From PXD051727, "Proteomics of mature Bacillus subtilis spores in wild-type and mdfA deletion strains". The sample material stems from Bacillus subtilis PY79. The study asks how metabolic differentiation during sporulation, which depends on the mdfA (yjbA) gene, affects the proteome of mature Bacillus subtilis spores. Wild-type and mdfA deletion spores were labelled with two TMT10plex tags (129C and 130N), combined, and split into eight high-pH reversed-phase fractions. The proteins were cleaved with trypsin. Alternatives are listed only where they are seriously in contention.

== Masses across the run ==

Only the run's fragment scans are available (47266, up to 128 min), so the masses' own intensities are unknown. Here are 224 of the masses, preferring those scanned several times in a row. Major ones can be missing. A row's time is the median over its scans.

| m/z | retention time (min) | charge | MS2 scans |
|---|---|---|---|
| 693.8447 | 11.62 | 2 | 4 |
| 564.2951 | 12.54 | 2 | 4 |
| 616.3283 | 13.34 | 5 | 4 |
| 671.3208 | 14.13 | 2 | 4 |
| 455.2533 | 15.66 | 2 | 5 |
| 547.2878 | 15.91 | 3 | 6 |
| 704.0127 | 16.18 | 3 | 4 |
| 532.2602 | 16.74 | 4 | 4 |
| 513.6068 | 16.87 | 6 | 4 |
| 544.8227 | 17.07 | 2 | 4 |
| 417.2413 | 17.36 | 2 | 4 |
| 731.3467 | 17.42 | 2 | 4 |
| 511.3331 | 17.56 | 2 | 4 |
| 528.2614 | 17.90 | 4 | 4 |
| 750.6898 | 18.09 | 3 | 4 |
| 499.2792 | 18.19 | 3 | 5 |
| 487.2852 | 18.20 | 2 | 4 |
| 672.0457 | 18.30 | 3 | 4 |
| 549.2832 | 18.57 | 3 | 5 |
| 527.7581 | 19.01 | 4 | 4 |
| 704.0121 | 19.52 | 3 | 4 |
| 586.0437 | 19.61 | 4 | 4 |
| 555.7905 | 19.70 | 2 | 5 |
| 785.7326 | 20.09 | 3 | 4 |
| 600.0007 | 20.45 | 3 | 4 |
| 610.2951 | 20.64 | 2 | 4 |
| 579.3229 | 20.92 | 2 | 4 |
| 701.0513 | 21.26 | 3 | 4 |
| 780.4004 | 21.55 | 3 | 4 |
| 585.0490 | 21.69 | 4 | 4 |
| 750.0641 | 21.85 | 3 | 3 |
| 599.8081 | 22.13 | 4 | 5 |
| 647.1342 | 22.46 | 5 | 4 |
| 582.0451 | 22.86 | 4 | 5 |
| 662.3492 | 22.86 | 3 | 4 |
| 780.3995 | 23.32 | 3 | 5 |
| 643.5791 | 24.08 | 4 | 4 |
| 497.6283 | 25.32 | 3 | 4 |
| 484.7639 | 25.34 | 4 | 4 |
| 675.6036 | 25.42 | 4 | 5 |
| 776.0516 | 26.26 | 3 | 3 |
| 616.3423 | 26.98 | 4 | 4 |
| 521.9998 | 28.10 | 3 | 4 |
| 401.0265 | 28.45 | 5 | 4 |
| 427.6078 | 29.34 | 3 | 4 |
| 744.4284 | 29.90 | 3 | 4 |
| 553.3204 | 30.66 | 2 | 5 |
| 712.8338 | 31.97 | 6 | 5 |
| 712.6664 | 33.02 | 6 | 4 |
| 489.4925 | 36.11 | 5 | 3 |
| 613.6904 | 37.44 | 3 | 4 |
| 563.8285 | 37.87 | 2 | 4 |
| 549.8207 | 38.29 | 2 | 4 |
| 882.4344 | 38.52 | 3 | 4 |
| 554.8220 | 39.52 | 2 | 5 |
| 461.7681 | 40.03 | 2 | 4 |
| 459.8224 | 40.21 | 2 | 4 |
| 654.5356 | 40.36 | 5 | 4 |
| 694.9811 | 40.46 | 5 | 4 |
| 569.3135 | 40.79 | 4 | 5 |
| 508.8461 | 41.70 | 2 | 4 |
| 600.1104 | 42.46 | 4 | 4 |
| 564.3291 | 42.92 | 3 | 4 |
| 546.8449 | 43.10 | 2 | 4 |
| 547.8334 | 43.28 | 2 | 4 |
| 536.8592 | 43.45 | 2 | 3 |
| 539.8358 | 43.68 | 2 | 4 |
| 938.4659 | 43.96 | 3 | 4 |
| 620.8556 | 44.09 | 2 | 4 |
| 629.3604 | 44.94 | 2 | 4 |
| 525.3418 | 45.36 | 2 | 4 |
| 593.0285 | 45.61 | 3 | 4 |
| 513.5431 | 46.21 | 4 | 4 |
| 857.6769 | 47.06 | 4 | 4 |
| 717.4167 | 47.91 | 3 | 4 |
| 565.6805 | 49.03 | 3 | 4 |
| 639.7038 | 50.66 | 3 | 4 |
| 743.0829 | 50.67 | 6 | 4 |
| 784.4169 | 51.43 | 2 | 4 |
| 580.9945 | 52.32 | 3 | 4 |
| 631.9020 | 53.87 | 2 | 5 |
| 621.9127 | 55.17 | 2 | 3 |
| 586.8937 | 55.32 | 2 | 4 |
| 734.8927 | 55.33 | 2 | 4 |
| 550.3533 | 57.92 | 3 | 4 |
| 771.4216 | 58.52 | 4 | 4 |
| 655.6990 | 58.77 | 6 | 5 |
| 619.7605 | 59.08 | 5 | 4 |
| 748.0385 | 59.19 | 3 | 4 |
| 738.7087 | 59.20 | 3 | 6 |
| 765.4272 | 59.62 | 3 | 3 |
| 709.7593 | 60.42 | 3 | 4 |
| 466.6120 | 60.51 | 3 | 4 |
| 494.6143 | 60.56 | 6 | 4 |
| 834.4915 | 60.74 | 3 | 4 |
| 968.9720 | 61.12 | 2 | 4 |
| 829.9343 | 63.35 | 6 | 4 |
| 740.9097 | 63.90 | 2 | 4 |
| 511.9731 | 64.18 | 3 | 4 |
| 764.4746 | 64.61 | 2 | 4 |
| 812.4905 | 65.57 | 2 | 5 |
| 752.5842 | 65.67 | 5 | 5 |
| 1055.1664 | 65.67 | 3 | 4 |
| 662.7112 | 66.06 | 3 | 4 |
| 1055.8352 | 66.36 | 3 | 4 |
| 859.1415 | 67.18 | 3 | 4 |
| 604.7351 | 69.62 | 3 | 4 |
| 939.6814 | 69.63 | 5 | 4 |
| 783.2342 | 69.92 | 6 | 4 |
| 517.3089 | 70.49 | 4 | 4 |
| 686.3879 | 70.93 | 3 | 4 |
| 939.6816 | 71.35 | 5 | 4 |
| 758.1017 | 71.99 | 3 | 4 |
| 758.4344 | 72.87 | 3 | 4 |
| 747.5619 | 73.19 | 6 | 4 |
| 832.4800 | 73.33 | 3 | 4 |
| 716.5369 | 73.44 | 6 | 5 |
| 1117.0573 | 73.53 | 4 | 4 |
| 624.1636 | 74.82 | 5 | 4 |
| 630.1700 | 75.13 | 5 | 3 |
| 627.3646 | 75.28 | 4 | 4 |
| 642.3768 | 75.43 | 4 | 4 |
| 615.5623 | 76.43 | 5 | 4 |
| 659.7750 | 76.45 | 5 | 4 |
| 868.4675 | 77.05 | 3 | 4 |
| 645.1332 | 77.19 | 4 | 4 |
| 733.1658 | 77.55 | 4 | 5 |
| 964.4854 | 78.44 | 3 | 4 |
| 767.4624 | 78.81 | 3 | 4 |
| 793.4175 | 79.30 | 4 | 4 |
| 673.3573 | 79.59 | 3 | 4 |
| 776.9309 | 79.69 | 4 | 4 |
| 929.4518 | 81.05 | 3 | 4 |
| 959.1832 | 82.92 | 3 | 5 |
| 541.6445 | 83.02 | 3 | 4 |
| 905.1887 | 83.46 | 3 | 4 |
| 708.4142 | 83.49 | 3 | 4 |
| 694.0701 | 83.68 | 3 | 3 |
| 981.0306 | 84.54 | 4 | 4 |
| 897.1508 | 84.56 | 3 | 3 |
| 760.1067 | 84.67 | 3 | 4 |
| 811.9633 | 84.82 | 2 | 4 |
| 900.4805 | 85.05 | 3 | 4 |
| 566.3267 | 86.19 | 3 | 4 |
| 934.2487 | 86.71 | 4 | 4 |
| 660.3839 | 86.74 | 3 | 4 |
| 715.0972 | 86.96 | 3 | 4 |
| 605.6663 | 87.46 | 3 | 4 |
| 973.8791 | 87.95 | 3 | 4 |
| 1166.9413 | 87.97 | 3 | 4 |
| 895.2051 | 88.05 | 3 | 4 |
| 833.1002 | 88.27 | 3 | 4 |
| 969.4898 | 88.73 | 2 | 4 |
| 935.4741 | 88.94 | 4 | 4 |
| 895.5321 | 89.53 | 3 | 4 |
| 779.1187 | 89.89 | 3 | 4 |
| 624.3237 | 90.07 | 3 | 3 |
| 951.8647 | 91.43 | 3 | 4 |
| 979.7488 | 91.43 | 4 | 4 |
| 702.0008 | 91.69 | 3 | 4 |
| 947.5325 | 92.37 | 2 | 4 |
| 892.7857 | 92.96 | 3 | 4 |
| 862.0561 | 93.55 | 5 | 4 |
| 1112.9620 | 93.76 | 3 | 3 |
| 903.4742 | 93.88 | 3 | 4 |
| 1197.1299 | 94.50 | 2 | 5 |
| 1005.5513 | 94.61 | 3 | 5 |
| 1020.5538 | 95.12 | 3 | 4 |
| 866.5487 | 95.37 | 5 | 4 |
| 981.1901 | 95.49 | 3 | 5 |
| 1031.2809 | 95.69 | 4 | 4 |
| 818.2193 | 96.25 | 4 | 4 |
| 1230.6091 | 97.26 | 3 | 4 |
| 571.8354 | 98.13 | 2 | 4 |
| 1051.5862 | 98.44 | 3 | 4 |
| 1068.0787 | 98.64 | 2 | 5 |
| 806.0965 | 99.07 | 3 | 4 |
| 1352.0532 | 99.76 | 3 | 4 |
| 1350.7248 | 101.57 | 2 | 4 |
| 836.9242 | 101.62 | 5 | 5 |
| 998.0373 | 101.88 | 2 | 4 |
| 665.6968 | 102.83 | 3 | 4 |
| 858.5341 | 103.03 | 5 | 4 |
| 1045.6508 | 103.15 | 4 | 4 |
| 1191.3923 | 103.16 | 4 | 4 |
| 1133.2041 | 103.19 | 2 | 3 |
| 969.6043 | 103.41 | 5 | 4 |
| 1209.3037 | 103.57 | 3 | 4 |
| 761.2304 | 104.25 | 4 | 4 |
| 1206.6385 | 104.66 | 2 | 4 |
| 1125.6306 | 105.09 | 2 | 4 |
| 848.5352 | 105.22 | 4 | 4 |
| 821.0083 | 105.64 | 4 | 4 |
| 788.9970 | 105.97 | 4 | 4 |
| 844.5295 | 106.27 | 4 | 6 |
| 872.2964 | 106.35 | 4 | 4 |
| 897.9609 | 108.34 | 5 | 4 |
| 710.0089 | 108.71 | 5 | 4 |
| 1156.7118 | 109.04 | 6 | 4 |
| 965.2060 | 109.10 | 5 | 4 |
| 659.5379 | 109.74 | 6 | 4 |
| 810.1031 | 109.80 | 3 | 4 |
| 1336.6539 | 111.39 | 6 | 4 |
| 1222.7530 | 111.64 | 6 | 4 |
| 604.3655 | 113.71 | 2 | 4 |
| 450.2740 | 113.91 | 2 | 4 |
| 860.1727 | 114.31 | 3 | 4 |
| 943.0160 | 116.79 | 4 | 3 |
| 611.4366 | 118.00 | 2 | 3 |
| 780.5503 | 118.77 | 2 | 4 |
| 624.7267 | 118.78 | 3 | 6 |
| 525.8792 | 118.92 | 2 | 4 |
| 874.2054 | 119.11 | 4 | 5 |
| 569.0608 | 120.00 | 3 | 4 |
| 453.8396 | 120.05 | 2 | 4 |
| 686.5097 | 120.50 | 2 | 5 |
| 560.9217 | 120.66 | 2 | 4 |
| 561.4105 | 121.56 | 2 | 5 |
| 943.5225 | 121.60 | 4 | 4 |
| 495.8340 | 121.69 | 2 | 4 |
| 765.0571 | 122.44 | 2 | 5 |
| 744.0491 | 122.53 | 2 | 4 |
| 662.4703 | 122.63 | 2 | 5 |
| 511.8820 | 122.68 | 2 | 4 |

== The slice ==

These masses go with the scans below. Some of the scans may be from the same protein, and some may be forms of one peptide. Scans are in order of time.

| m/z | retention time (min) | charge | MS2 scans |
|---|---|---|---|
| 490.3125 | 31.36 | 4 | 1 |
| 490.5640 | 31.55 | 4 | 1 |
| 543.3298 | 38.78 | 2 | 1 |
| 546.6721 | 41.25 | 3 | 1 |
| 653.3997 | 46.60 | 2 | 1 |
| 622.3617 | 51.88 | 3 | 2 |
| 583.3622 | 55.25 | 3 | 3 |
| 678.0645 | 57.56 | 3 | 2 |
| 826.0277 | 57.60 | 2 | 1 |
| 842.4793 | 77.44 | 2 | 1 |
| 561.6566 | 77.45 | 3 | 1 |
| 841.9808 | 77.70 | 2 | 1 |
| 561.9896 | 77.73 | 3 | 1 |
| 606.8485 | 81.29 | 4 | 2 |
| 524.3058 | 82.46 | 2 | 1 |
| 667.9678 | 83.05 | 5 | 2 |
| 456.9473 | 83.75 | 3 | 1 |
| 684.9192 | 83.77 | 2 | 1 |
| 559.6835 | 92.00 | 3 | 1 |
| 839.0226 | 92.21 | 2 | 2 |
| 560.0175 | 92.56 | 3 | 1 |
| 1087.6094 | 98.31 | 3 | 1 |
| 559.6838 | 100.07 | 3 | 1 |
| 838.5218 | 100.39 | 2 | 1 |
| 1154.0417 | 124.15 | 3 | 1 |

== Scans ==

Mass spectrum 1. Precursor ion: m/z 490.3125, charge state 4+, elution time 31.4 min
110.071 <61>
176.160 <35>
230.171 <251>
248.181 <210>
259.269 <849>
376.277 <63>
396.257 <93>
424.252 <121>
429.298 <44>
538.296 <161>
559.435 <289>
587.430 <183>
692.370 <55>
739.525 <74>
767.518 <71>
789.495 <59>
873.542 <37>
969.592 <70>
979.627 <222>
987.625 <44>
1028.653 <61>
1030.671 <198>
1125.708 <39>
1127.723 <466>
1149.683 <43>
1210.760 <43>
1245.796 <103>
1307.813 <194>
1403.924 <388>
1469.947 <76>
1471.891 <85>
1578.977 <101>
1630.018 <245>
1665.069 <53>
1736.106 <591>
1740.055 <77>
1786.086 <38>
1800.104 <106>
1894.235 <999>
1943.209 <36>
Peak identities:
- tag ion, 230.171
- y1, 376.277
- a1, 559.435
- b1, 587.430
- b3-CH4SO, 767.518
- y5, 1030.671
- y6, 1127.723
- y7-CH4SO, 1210.760
- y8-CH4SO, 1307.813
Proposed peptides:
- [+229.1629]-K[+229.1629]PM[+15.9949]PPAEK[+229.1629]K[+229.1629]: 99%
From: Uncharacterized methyltransferase YodH (yodH, O34954)

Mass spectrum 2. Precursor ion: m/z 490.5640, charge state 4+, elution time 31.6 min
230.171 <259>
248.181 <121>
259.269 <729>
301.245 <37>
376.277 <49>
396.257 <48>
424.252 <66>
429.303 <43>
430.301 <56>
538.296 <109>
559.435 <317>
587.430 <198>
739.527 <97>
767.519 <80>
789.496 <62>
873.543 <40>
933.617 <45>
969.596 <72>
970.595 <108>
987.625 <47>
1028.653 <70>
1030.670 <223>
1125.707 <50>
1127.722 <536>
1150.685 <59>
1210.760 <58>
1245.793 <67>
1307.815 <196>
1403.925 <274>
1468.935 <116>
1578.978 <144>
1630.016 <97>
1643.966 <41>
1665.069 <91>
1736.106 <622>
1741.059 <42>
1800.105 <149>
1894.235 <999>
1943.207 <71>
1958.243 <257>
Peak identities:
- tag ion, 230.171
- y1, 376.277
- a1, 559.435
- b1, 587.430
- b3-CH4SO, 767.519
- y4, 933.617
- y5, 1030.670
- y6, 1127.722
- y7-CH4SO, 1210.760
- y8-CH4SO, 1307.815
- precursor, 1958.243
Proposed peptides:
- [+229.1629]-K[+229.1629]PM[+15.9949]PPAEK[+229.1629]K[+229.1629] at M+1: 95%
From: Uncharacterized methyltransferase YodH (yodH, O34954)

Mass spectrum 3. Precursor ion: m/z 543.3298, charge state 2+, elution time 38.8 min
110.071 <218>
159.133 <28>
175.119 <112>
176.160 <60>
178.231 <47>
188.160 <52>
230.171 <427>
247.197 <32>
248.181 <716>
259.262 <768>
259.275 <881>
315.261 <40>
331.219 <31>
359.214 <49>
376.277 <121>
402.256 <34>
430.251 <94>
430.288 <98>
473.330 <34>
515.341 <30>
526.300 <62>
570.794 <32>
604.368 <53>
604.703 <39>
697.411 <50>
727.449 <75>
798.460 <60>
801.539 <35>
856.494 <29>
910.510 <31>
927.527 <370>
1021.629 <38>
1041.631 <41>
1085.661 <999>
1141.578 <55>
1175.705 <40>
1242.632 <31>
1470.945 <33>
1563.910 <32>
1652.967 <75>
Peak identities:
- y1, 175.119
- tag ion, 230.171
- a1, 331.219
- b1, 359.214
- a2, 402.256
- b2, 430.251
- a3, 515.341
- y5-NH3, 526.300
- b5, 697.411
- y7, 727.449
- b6, 798.460
- precursor, 1085.661
Proposed peptides:
- [+229.1629]-EALPGTIR: 90%
From: Nucleoside diphosphate kinase (ndk, P31103)

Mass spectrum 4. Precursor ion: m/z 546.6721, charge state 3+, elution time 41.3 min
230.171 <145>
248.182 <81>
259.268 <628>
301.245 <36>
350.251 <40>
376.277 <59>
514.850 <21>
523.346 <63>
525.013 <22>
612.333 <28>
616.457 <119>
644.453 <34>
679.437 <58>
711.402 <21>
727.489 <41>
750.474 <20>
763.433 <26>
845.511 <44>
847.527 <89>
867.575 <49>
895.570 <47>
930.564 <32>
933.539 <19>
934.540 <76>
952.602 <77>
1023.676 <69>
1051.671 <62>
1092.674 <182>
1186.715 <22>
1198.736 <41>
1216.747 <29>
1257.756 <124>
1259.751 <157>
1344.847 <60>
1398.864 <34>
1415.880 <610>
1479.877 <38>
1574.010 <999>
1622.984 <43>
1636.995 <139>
Peak identities:
- tag ion, 230.171
- y1, 376.277
- y2, 523.346
- a2, 616.457
- b2, 644.453
- y4, 679.437
- b3-CH4SO, 727.489
- y5, 750.474
- y6, 847.527
- y7-CH4SO, 930.564
- b6-CH4SO, 952.602
- b7-CH4SO, 1051.671
- b8-CH4SO, 1198.736
Proposed peptides:
- [+229.1629]-GK[+229.1629]M[+15.9949]PAGVFK[+229.1629]: 90%
From: Menaquinol:cytochrome c reductase cytochrome c subunit (qcrC, P46913)

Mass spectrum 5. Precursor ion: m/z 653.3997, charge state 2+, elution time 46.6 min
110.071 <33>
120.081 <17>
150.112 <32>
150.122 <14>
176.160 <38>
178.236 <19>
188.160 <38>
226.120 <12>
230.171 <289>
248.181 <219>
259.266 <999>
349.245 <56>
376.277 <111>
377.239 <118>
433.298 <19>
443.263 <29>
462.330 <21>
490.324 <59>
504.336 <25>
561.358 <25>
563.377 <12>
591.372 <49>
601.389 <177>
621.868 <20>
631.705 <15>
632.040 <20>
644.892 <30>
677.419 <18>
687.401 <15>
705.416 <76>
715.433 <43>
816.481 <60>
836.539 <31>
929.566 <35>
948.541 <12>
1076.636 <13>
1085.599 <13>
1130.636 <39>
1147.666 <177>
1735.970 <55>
Peak identities:
- F immonium, 120.081
- tag ion, 230.171
- a1, 349.245
- y1, 376.277
- b1, 377.239
- a2, 462.330
- b2, 490.324
- y2, 504.336
- a3, 563.377
- b3, 591.372
- y3, 601.389
- precursor-NH3^2, 644.892
- a4, 677.419
- b4-H2O, 687.401
- b4, 705.416
- y4, 715.433
- y5, 816.481
- y6, 929.566
Proposed peptides:
- [+229.1629]-FITNPQK[+229.1629]: 99%
From: Putative DNA recombinase (cisA, P17867)

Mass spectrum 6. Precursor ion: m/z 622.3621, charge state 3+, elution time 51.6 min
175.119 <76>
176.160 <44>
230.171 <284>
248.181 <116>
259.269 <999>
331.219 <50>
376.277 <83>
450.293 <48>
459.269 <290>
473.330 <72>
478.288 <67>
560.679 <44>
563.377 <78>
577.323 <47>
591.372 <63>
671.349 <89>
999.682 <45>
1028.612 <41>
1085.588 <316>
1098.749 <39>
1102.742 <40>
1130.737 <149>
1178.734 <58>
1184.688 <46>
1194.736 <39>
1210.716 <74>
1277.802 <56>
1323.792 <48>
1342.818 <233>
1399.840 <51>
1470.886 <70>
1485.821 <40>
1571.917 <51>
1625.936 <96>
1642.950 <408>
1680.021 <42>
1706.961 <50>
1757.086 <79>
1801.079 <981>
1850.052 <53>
Peak identities:
- y1, 175.119
- tag ion, 230.171
- b1, 331.219
- a2, 450.293
- y4, 459.269
- b2, 478.288
- a3, 563.377
- b3, 591.372
- y6, 671.349
- y7, 1028.612
- b6-CH4SO, 1130.737
- b6, 1194.736
- y9-CH4SO, 1210.716
- y10-CH4SO, 1323.792
- b8-CH4SO, 1342.818
- b9-CH4SO, 1399.840
Proposed peptides:
- [+229.1629]-TFIM[+15.9949]VK[+229.1629]PDGVQR: 99%
From: Nucleoside diphosphate kinase (ndk, P31103)

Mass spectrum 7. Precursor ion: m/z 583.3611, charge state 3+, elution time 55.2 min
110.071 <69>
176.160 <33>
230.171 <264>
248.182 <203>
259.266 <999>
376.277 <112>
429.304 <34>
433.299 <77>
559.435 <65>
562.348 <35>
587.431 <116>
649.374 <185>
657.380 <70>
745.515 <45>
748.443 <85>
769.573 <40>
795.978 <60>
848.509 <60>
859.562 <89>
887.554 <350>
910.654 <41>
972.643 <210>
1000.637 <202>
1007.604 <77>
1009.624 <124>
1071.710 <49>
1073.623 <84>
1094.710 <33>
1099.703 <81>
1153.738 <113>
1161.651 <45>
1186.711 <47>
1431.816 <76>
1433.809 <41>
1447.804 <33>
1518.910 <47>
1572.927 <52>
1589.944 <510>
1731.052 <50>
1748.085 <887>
Peak identities:
- tag ion, 230.171
- y1, 376.277
- y2, 433.299
- a1, 559.435
- y3, 562.348
- b1, 587.431
- y4, 649.374
- a2, 745.515
- y5, 748.443
- a3, 859.562
- b3, 887.554
- a4, 972.643
- b4, 1000.637
- a5, 1071.710
- b5, 1099.703
- y8, 1161.651
- precursor, 1748.085
Proposed peptides:
- [+229.1629]-K[+229.1629]WNLVSEGK[+229.1629]: 99%
From: Uncharacterized protein YgxB (ygxB, P37874)

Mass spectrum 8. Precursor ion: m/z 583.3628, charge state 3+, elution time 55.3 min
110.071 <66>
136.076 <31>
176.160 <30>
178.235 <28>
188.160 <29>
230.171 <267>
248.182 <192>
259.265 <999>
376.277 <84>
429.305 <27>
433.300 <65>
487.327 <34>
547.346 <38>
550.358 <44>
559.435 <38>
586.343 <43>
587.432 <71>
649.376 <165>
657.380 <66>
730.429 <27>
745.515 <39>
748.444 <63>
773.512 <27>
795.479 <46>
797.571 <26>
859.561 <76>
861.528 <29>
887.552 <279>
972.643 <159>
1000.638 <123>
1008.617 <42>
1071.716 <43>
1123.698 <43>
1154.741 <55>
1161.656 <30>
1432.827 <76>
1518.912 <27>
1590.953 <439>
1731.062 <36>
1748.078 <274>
Same precursor as scan 7 and at about the same time. Shared peaks include scan 7's b1, b3, b4, y1, y2, y4, y5 and y8.
Peak identities:
- tag ion, 230.171
- y1, 376.277
- y2, 433.300
- b5^2, 550.358
- a1, 559.435
- b1, 587.432
- y4, 649.376
- y5-H2O, 730.429
- a2, 745.515
- y5, 748.444
- b2, 773.512
- a3, 859.561
- y6, 861.528
- b3, 887.552
- a4, 972.643
- b4, 1000.638
- y8, 1161.656
- precursor, 1748.078
Proposed peptides:
- [+229.1629]-K[+229.1629]WNLVSEGK[+229.1629]: 99%
From: Uncharacterized protein YgxB (ygxB, P37874)

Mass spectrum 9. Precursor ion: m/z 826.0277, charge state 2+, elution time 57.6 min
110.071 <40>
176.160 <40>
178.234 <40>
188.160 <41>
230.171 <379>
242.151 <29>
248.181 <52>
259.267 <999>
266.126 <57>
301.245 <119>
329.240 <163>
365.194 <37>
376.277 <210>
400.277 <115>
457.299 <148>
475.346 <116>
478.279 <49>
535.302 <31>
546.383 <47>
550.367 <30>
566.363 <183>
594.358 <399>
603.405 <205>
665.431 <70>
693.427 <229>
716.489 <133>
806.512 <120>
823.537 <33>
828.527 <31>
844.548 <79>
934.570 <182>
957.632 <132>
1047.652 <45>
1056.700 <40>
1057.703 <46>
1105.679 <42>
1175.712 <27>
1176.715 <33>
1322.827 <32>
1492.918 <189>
Peak identities:
- H immonium, 110.071
- tag ion, 230.171
- internal LQ, 242.151
- internal AGH, 266.126
- a1, 301.245
- b1, 329.240
- internal AGHV, 365.194
- y1, 376.277
- b2, 400.277
- b3, 457.299
- y2, 475.346
- internal HVLQ, 478.279
- y3, 546.383
- a4, 566.363
- b4, 594.358
- y4, 603.405
- a5, 665.431
- b5, 693.427
- y5, 716.489
- b6, 806.512
- y6, 844.548
- b7, 934.570
- y7, 957.632
- b8, 1047.652
- y8, 1056.700
- y8 M+1, 1057.703
- b10, 1175.712
- b10 M+1, 1176.715
Proposed peptides:
- [+229.1629]-VAGHVLQIGAVK[+229.1629] at M+1: 99%
From: Chorismate synthase (aroC, P31104)

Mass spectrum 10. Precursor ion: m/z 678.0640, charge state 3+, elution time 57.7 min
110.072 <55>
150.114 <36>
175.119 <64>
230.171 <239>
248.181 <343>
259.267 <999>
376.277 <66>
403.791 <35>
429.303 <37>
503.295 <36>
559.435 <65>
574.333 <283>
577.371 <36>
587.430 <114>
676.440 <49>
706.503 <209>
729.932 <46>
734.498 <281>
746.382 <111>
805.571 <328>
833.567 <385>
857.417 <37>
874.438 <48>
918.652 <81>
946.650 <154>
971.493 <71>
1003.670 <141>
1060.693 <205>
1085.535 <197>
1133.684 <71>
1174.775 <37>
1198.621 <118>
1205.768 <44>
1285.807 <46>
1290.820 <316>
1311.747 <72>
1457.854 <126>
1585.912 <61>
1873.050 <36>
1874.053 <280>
Peak identities: none
Proposed peptides: unknown

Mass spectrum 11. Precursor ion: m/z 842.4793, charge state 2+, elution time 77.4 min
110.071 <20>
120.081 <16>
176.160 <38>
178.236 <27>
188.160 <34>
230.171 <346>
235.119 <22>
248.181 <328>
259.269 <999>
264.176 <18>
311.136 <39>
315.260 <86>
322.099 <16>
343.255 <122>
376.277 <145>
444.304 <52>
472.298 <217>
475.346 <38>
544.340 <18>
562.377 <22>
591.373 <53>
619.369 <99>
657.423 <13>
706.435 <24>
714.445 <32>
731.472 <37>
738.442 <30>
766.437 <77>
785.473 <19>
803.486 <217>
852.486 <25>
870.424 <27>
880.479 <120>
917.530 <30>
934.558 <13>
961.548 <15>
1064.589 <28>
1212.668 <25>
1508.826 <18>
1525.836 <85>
Peak identities:
- F immonium, 120.081
- tag ion, 230.171
- a1, 315.260
- b1, 343.255
- y1, 376.277
- a2, 444.304
- b2, 472.298
- y2, 475.346
- y3, 562.377
- a3, 591.373
- b3, 619.369
- y5, 706.435
- a4, 738.442
- b4, 766.437
- y6-H2O, 785.473
- y6, 803.486
- a5, 852.486
- b5, 880.479
- y7, 917.530
- y8, 1064.589
Proposed peptides:
- [+229.1629]-LEFFNPSGSVK[+229.1629] at M+1: 99%
From: Probable cysteine synthase (ytkP, O34476)

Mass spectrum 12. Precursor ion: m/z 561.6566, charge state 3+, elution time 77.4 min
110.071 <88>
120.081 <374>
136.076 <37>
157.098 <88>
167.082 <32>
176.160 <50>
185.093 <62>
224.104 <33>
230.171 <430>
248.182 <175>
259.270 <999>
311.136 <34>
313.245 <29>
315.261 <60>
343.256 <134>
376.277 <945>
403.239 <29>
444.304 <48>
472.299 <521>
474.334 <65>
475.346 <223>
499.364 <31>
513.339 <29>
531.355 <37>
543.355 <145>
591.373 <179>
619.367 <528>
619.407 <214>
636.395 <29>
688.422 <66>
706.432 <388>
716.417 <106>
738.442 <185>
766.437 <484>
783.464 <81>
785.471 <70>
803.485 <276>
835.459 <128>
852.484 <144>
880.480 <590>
Peak identities:
- F immonium, 120.081
- internal PS-CO, 157.098
- internal PS-H2O, 167.082
- internal PS, 185.093
- tag ion, 230.171
- a1, 315.261
- b1, 343.256
- y1, 376.277
- a2, 444.304
- b2, 472.299
- y2, 475.346
- a3, 591.373
- b3, 619.367
- y5-H2O, 688.422
- y5, 706.432
- a4, 738.442
- b4, 766.437
- y6-H2O, 785.471
- y6, 803.485
- a5, 852.484
- b5, 880.480
Proposed peptides:
- [+229.1629]-LEFFNPSGSVK[+229.1629]: 99%
From: Probable cysteine synthase (ytkP, O34476)

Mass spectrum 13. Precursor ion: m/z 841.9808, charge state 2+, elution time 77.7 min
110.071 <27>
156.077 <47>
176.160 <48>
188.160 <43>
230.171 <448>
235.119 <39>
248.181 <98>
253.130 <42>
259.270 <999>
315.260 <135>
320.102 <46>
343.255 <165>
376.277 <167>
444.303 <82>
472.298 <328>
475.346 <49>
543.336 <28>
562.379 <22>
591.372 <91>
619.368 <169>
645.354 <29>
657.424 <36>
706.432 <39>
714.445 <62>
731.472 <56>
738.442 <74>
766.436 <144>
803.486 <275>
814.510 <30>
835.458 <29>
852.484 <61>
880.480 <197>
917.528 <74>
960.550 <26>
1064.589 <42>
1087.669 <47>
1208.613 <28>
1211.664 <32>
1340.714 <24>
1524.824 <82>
Same neutral mass as scan 12, at another charge and at about the same time. The peaks in common include that scan's b2, b3, b4, b5, y1, y2, y5 and y6.
Peak identities:
- tag ion, 230.171
- a1, 315.260
- b1, 343.255
- y1, 376.277
- a2, 444.303
- b2, 472.298
- y2, 475.346
- y3, 562.379
- a3, 591.372
- b3, 619.368
- y5, 706.432
- a4, 738.442
- b4, 766.436
- y6, 803.486
- a5, 852.484
- b5, 880.480
- y7, 917.528
- y8, 1064.589
- b9, 1208.613
- y9, 1211.664
- y10, 1340.714
Proposed peptides:
- [+229.1629]-LEFFNPSGSVK[+229.1629]: 99%
From: Probable cysteine synthase (ytkP, O34476)

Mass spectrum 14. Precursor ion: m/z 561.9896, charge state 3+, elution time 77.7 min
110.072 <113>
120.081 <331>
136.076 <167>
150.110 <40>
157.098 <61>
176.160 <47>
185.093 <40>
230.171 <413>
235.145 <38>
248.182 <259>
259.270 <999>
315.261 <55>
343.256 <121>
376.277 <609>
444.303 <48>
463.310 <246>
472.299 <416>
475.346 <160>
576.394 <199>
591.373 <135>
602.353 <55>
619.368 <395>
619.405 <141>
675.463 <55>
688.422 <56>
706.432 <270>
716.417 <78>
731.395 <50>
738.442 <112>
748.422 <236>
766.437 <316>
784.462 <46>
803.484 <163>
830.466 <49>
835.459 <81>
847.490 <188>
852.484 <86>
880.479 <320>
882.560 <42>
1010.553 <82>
Peak identities:
- F immonium, 120.081
- internal PS-CO, 157.098
- internal PS, 185.093
- tag ion, 230.171
- a1, 315.261
- b1, 343.256
- y1, 376.277
- a2, 444.303
- b2, 472.299
- y2, 475.346
- a3, 591.373
- b3, 619.368
- y4, 619.405
- y5-H2O, 688.422
- y5, 706.432
- a4, 738.442
- b4-H2O, 748.422
- b4, 766.437
- y6, 803.484
- a5, 852.484
- b5, 880.479
Proposed peptides:
- [+229.1629]-LEFFNPSGSVK[+229.1629] at M+1: 99%
From: Probable cysteine synthase (ytkP, O34476)

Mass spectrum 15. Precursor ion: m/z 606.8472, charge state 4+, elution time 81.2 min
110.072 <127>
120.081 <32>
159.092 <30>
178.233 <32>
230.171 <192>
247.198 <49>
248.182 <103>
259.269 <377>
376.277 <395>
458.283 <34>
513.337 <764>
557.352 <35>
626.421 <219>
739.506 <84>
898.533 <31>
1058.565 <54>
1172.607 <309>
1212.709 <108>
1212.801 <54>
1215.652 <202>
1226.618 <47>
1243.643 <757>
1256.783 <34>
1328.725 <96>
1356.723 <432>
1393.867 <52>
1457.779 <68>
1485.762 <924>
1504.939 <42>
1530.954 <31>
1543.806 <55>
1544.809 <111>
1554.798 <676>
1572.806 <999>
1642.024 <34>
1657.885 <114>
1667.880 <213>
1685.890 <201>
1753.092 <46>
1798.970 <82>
Peak identities:
- H immonium, 110.072
- tag ion, 230.171
- y1, 376.277
- y2, 513.337
- y3, 626.421
- y4, 739.506
- b6, 898.533
- b7, 1058.565
- b8, 1172.607
- a9, 1215.652
- b9-NH3, 1226.618
- b9, 1243.643
- b10, 1356.723
- a11, 1457.779
- b11, 1485.762
- a12, 1544.809
- b12-H2O, 1554.798
- b12, 1572.806
- a13, 1657.885
- b13-H2O, 1667.880
- b13, 1685.890
- b14, 1798.970
Proposed peptides:
- [+229.1629]-TQRPSVC[+57.0215]NAIESLLIHK[+229.1629]: 99%
From: Gamma-glutamyl phosphate reductase (proA, P39821)

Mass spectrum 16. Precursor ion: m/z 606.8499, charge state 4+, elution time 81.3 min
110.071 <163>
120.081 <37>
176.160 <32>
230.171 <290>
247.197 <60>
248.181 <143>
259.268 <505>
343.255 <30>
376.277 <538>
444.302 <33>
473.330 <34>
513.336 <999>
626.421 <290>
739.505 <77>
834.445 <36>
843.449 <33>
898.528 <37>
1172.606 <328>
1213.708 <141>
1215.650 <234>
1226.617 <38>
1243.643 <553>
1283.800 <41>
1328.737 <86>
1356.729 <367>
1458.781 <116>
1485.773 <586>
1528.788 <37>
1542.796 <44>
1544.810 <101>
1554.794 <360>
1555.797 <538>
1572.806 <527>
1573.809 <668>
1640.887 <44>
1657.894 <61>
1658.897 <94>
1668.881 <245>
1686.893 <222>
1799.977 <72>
The same precursor as scan 15 and at about the same time. Recurring here: that scan's b9, b10, b11, b12, y1, y2, y3 and y4.
Peak identities:
- H immonium, 110.071
- tag ion, 230.171
- y1, 376.277
- y2, 513.336
- y3, 626.421
- y4, 739.505
- b13-H2O^2, 834.445
- b13^2, 843.449
- b6, 898.528
- b8, 1172.606
- a9, 1215.650
- b9-NH3, 1226.617
- b9, 1243.643
- a10, 1328.737
- b10, 1356.729
- b11, 1485.773
- a12, 1544.810
- b12-H2O, 1554.794
- b12-H2O M+1, 1555.797
- b12, 1572.806
- b12 M+1, 1573.809
Proposed peptides:
- [+229.1629]-TQRPSVC[+57.0215]NAIESLLIHK[+229.1629]: 99%
From: Gamma-glutamyl phosphate reductase (proA, P39821)

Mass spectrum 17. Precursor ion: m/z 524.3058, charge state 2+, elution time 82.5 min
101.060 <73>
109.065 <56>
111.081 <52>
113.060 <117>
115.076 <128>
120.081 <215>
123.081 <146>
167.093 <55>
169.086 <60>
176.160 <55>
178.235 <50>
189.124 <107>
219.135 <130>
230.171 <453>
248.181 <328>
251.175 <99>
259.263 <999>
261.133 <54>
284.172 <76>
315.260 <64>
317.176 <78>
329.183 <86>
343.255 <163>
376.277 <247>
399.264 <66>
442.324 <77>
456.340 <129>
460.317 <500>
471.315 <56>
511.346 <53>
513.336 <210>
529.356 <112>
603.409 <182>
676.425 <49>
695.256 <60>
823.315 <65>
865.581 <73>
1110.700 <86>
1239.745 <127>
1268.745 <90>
Peak identities: none
Proposed peptides: unknown

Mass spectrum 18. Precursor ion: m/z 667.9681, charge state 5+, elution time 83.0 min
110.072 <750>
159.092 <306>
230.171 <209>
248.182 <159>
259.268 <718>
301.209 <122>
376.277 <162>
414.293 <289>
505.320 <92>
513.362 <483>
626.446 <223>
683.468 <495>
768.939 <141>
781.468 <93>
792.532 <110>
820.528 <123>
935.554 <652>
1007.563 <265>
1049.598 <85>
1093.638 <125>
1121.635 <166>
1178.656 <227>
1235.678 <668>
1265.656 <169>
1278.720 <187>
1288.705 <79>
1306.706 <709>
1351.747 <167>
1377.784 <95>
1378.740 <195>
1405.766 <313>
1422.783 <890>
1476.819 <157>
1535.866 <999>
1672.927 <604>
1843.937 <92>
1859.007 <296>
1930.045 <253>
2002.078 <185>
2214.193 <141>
Peak identities:
- H immonium, 110.072
- W immonium, 159.092
- tag ion, 230.171
- b1, 301.209
- y1, 376.277
- b2, 414.293
- y2, 505.320
- b3, 513.362
- b4, 626.446
- b5, 683.468
- y4, 781.468
- a6, 792.532
- b6, 820.528
- b7, 935.554
- y6, 1007.563
- a8, 1093.638
- b8, 1121.635
- b9, 1178.656
- b10, 1235.678
- a11, 1278.720
- b11-H2O, 1288.705
- b11, 1306.706
- y9, 1351.747
- y10, 1422.783
- b13, 1476.819
- y11, 1535.866
- y12, 1672.927
- y13, 1859.007
- y14, 1930.045
- y18, 2214.193
Proposed peptides:
- [+229.1629]-AIVIGHDWGGAVAWHLASTRPEYLEK[+229.1629] at M+1: 99%
From: AB hydrolase superfamily protein YfhM (yfhM, O31581)

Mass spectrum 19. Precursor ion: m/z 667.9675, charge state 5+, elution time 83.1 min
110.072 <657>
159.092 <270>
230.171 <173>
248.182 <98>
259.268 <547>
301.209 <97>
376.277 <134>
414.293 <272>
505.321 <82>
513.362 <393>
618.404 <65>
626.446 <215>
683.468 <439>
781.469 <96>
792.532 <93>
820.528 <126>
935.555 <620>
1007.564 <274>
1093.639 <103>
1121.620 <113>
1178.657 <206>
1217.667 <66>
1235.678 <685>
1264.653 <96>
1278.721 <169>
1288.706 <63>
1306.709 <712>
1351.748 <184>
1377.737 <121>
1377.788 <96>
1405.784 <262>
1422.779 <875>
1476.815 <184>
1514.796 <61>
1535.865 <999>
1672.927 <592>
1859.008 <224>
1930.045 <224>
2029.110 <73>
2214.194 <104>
Peak identities:
- H immonium, 110.072
- W immonium, 159.092
- tag ion, 230.171
- b1, 301.209
- y1, 376.277
- b2, 414.293
- y2, 505.321
- b3, 513.362
- y3, 618.404
- b4, 626.446
- b5, 683.468
- y4, 781.469
- a6, 792.532
- b6, 820.528
- b7, 935.555
- y6, 1007.564
- b9, 1178.657
- b10-H2O, 1217.667
- b10, 1235.678
- a11, 1278.721
- b11-H2O, 1288.706
- b11, 1306.709
- y9, 1351.748
- a12, 1377.788
- b12, 1405.784
- y10, 1422.779
- b13, 1476.815
- y11, 1535.865
- y12, 1672.927
- y13, 1859.008
- y14, 1930.045
- y15, 2029.110
- y18, 2214.194
Proposed peptides:
- [+229.1629]-AIVIGHDWGGAVAWHLASTRPEYLEK[+229.1629] at M+1: 99%
From: AB hydrolase superfamily protein YfhM (yfhM, O31581)

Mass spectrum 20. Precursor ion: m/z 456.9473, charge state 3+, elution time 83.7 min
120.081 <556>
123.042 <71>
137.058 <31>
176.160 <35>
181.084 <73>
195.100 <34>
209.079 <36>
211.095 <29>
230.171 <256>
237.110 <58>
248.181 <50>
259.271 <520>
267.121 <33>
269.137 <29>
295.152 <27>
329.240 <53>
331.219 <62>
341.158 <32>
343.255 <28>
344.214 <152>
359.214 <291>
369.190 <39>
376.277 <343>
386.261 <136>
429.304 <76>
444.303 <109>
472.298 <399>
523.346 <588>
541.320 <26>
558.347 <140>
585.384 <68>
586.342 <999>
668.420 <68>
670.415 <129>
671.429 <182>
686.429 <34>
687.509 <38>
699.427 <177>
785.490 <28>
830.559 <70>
Peak identities:
- F immonium, 120.081
- tag ion, 230.171
- a1, 331.219
- b1, 359.214
- y1, 376.277
- a2, 444.303
- b2, 472.298
- y2, 523.346
- a3, 558.347
- b3, 586.342
- y3, 670.415
- a4, 671.429
- b4, 699.427
Proposed peptides:
- [+229.1629]-EINIFFK[+229.1629]: 99%
From: Nucleoside diphosphate kinase (ndk, P31103)

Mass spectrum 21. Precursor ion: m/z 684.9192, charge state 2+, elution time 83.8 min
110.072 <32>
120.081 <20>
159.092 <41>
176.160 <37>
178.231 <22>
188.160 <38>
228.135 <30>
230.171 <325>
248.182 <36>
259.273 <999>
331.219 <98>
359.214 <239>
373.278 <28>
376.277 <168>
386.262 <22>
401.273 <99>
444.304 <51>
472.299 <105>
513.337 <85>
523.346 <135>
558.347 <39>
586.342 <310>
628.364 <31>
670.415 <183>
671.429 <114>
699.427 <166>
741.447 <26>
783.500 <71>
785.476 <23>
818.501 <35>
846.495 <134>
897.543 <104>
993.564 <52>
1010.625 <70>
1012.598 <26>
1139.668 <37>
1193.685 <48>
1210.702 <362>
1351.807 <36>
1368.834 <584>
The same neutral mass as scan 20, at another charge and at about the same time. Shared peaks include scan 20's b1, b2, b3, b4, y1, y2 and y3.
Peak identities:
- F immonium, 120.081
- tag ion, 230.171
- a1, 331.219
- b1, 359.214
- y1, 376.277
- a2, 444.304
- b2, 472.299
- y2, 523.346
- a3, 558.347
- b3, 586.342
- y3, 670.415
- a4, 671.429
- b4, 699.427
- y4, 783.500
- a5, 818.501
- b5, 846.495
- y5, 897.543
- b6, 993.564
- y6, 1010.625
- precursor, 1368.834
Proposed peptides:
- [+229.1629]-EINIFFK[+229.1629]: 99%
From: Nucleoside diphosphate kinase (ndk, P31103)

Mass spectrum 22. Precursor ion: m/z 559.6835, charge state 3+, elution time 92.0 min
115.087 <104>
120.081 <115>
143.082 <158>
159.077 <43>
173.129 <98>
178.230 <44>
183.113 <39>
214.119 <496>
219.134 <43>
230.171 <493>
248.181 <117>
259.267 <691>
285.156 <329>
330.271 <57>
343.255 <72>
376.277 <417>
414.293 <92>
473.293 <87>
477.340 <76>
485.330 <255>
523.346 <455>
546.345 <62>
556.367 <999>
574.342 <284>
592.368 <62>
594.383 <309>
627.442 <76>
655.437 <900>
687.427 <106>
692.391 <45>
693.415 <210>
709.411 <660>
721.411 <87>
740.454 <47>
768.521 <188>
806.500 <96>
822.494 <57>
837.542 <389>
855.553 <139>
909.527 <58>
Peak identities:
- internal AA-CO, 115.087
- F immonium, 120.081
- internal AA, 143.082
- internal AAA, 214.119
- tag ion, 230.171
- b1, 343.255
- y1, 376.277
- b2, 414.293
- b3, 485.330
- y2, 523.346
- b4, 556.367
- y3, 594.383
- a5, 627.442
- b5, 655.437
- y4, 709.411
- b6, 768.521
- y5, 822.494
- b7-H2O, 837.542
- b7, 855.553
- y6, 909.527
Proposed peptides:
- [+229.1629]-LAAAVLSIN[+0.9840]AFK[+229.1629]: 99%
From: Chorismate synthase (aroC, P31104)

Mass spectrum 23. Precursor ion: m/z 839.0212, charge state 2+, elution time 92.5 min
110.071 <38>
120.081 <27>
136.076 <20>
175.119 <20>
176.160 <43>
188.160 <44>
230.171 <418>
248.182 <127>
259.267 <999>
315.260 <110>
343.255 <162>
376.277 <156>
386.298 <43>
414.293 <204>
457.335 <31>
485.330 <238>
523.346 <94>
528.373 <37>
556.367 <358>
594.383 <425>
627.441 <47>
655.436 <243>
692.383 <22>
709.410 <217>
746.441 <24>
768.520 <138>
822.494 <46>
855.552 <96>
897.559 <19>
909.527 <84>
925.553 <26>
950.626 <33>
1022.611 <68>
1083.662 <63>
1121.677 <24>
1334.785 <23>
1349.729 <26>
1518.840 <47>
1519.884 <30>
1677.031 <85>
The same neutral mass as scan 22, at another charge and at about the same time. Recurring here: scan 22's b6, b7, y1, y2, y3, y4, y5 and y6.
Peak identities:
- F immonium, 120.081
- tag ion, 230.171
- a1, 315.260
- b1, 343.255
- y1, 376.277
- a2, 386.298
- b2, 414.293
- a3, 457.335
- b3, 485.330
- y2, 523.346
- a4, 528.373
- b4, 556.367
- y3, 594.383
- a5, 627.441
- b5, 655.436
- y4-NH3, 692.383
- y4, 709.410
- b6, 768.520
- y5, 822.494
- b7, 855.552
- y6, 909.527
- b8-H2O, 950.626
- y7, 1022.611
- b9, 1083.662
- y8, 1121.677
- y11, 1334.785
- precursor, 1677.031
Proposed peptides:
- [+229.1629]-LAAAVLSIN[+0.9840]AFK[+229.1629]: 99%
From: Chorismate synthase (aroC, P31104)

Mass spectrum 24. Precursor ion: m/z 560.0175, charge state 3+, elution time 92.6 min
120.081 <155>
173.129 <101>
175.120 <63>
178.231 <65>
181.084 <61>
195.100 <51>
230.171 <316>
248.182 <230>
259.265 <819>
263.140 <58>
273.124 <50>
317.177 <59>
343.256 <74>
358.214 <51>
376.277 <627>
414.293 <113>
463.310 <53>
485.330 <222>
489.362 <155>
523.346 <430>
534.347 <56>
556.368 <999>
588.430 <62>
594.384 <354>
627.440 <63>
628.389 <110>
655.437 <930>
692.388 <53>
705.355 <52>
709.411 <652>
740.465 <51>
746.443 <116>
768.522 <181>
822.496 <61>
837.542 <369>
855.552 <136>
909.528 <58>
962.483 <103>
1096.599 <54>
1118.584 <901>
Peak identities:
- F immonium, 120.081
- tag ion, 230.171
- b1, 343.256
- y1, 376.277
- b2, 414.293
- b3, 485.330
- y2, 523.346
- b4, 556.368
- y3, 594.384
- a5, 627.440
- b5, 655.437
- y4-NH3, 692.388
- y4, 709.411
- b6, 768.522
- y5, 822.496
- b7-H2O, 837.542
- b7, 855.552
- y6, 909.528
Proposed peptides:
- [+229.1629]-LAAAVLSIN[+0.9840]AFK[+229.1629] at M+1: 90%
From: Chorismate synthase (aroC, P31104)

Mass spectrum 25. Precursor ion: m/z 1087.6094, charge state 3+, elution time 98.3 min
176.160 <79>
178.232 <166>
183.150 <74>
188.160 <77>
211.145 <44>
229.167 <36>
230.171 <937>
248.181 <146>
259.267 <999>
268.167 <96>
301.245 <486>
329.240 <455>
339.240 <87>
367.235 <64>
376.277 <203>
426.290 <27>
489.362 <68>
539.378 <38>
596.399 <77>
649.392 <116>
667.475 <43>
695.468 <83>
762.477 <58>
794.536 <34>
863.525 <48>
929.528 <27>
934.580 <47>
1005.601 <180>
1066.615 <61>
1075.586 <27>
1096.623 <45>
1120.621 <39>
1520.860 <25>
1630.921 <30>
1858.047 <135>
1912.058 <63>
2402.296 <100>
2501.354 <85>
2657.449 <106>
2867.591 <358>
Peak identities:
- internal PL-CO, 183.150
- internal PL, 211.145
- tag ion, 230.171
- internal PLG, 268.167
- a1, 301.245
- b1, 329.240
- internal PLGV, 367.235
- y1, 376.277
- b2, 426.290
- y2, 489.362
- b3, 539.378
- b4, 596.399
- y3, 649.392
- a5, 667.475
- b5, 695.468
- y4, 762.477
- b6, 794.536
- y5, 863.525
- y15^2, 929.528
- y7, 1005.601
- y17^2, 1075.586
- y8, 1120.621
- b13, 1630.921
- y15, 1858.047
Proposed peptides:
- [+229.1629]-VPLGVVGM[+15.9949]IYEARPNVTVDAATLC[+57.0215]LK[+229.1629]: 99%
From: Gamma-glutamyl phosphate reductase (proA, P39821)

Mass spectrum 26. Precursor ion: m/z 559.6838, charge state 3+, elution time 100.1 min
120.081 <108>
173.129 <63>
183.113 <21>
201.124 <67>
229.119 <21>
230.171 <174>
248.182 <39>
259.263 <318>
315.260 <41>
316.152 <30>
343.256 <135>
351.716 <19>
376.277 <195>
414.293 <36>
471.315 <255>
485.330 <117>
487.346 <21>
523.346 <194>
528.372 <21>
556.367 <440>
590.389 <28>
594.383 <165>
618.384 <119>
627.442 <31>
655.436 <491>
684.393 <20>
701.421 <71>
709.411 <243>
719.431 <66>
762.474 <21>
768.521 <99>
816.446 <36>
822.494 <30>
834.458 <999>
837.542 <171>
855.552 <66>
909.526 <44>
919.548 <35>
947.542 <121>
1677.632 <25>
Same precursor as scan 22, but 8 min later. Shared peaks include scan 22's b6, b7, y1, y2, y3, y4, y5 and y6.
Peak identities:
- F immonium, 120.081
- internal LS-CO, 173.129
- internal LS-H2O, 183.113
- internal LS, 201.124
- internal IN[+0.9840], 229.119
- tag ion, 230.171
- a1, 315.260
- internal SIN[+0.9840], 316.152
- b1, 343.256
- y1, 376.277
- b2, 414.293
- b3, 485.330
- y2, 523.346
- a4, 528.372
- b4, 556.367
- y3, 594.383
- a5, 627.442
- b5, 655.436
- y4, 709.411
- b6, 768.521
- y5, 822.494
- b7-H2O, 837.542
- b7, 855.552
- y6, 909.526
Proposed peptides:
- [+229.1629]-LAAAVLSIN[+0.9840]AFK[+229.1629]: 99%
From: Chorismate synthase (aroC, P31104)

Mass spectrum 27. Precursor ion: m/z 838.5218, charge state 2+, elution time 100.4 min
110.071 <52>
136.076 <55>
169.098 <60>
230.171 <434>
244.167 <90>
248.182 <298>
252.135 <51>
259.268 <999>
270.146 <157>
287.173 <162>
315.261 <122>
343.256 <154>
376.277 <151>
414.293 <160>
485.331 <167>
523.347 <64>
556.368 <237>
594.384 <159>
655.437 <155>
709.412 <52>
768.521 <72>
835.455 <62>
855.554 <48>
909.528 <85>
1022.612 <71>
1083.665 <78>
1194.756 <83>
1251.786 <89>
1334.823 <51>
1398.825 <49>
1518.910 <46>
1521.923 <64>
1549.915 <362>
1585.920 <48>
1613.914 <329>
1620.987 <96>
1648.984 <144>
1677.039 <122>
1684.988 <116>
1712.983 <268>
Compared with scan 23, this peptide measures about 1.00 Da lighter. Shared peaks include that scan's b3, b4, b5, b6, b7, y1, y2 and y3.
Peak identities:
- tag ion, 230.171
- a1, 315.261
- b1, 343.256
- y1, 376.277
- b2, 414.293
- b3, 485.331
- y2, 523.347
- b4, 556.368
- y3, 594.384
- b5, 655.437
- b6, 768.521
- b7, 855.554
Proposed peptides:
- [+229.1629]-LAAAVLSINAFK[+229.1629]: 90%
From: Chorismate synthase (aroC, P31104)

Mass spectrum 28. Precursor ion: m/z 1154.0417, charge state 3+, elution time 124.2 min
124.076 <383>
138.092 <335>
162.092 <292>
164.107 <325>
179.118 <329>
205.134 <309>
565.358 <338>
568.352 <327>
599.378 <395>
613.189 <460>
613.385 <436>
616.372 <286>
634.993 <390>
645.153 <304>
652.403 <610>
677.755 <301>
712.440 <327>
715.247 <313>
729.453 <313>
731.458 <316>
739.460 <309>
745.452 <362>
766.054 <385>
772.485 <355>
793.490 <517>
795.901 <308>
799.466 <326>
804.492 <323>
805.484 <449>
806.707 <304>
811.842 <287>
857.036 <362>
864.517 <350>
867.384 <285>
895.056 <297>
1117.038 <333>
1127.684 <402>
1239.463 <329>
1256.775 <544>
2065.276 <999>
Peak identities:
- y10^2, 652.403
- b5, 731.458
Proposed peptides:
- [+229.1629]-LTSSLQEISRVLK[+229.1629]PSGM[+15.9949]LIGIEAALK[+229.1629] at M+2: 55%
- [+229.1629]-GAK[+229.1629]ITHMILRLFYILIILTGAELFVR: 15%
- other: 30%
The evidence is split between these peptides.
From: Uncharacterized methyltransferase YodH (yodH, O34954), if the peptide is right

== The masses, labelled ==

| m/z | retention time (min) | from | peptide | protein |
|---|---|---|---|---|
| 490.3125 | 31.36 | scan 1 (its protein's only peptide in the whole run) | [+229.1629]-K[+229.1629]PM[+15.9949]PPAEK[+229.1629]K[+229.1629] | yodH (rests on one peptide) |
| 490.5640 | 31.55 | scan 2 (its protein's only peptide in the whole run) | [+229.1629]-K[+229.1629]PM[+15.9949]PPAEK[+229.1629]K[+229.1629] at M+1 | yodH (rests on one peptide) |
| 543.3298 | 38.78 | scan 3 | [+229.1629]-EALPGTIR | ndk |
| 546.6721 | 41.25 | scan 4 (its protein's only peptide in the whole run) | [+229.1629]-GK[+229.1629]M[+15.9949]PAGVFK[+229.1629] | qcrC (rests on one peptide) |
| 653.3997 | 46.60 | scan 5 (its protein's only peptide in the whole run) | [+229.1629]-FITNPQK[+229.1629] | cisA (rests on one peptide) |
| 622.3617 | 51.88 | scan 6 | [+229.1629]-TFIM[+15.9949]VK[+229.1629]PDGVQR | ndk |
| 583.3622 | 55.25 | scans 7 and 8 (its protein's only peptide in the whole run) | [+229.1629]-K[+229.1629]WNLVSEGK[+229.1629] | ygxB (rests on one peptide) |
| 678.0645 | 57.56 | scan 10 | unassigned | - |
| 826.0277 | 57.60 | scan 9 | [+229.1629]-VAGHVLQIGAVK[+229.1629] at M+1 | aroC |
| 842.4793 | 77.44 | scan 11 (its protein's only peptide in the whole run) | [+229.1629]-LEFFNPSGSVK[+229.1629] at M+1 | ytkP (rests on one peptide) |
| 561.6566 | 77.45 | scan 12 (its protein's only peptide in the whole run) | [+229.1629]-LEFFNPSGSVK[+229.1629] | ytkP (rests on one peptide) |
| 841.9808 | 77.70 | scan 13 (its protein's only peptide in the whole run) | [+229.1629]-LEFFNPSGSVK[+229.1629] | ytkP (rests on one peptide) |
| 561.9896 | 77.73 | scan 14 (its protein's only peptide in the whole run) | [+229.1629]-LEFFNPSGSVK[+229.1629] at M+1 | ytkP (rests on one peptide) |
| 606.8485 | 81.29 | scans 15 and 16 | [+229.1629]-TQRPSVC[+57.0215]NAIESLLIHK[+229.1629] | proA |
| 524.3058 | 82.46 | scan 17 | unassigned | - |
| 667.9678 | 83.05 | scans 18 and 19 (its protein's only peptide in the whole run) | [+229.1629]-AIVIGHDWGGAVAWHLASTRPEYLEK[+229.1629] at M+1 | yfhM (rests on one peptide) |
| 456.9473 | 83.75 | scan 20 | [+229.1629]-EINIFFK[+229.1629] | ndk |
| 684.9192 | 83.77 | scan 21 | [+229.1629]-EINIFFK[+229.1629] | ndk |
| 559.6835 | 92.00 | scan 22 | [+229.1629]-LAAAVLSIN[+0.9840]AFK[+229.1629] | aroC |
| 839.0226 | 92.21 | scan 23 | [+229.1629]-LAAAVLSIN[+0.9840]AFK[+229.1629] | aroC |
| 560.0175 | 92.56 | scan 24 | [+229.1629]-LAAAVLSIN[+0.9840]AFK[+229.1629] at M+1 | aroC |
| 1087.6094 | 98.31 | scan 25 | [+229.1629]-VPLGVVGM[+15.9949]IYEARPNVTVDAATLC[+57.0215]LK[+229.1629] | proA |
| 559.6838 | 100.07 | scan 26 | [+229.1629]-LAAAVLSIN[+0.9840]AFK[+229.1629] | aroC |
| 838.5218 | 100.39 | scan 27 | [+229.1629]-LAAAVLSINAFK[+229.1629] | aroC |
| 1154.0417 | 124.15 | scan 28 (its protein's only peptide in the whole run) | [+229.1629]-LTSSLQEISRVLK[+229.1629]PSGM[+15.9949]LIGIEAALK[+229.1629] at M+2 (uncertain) | yodH, if the peptide is right (rests on one peptide) |

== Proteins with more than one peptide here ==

- Scans 3, 6, 20 and 21: 3 peptides of Nucleoside diphosphate kinase (ndk, P31103). These scans cover residues 5-16, 96-103 and 127-133 of its 149 residues.
- Scans 9, 22, 23, 24, 26 and 27: 2 peptides of Chorismate synthase (aroC, P31104). These scans cover residues 159-170 and 245-256 of its 390 residues.
- Scans 15, 16 and 25: 2 peptides of Gamma-glutamyl phosphate reductase (proA, P39821). These scans cover residues 112-137 and 249-265 of its 415 residues.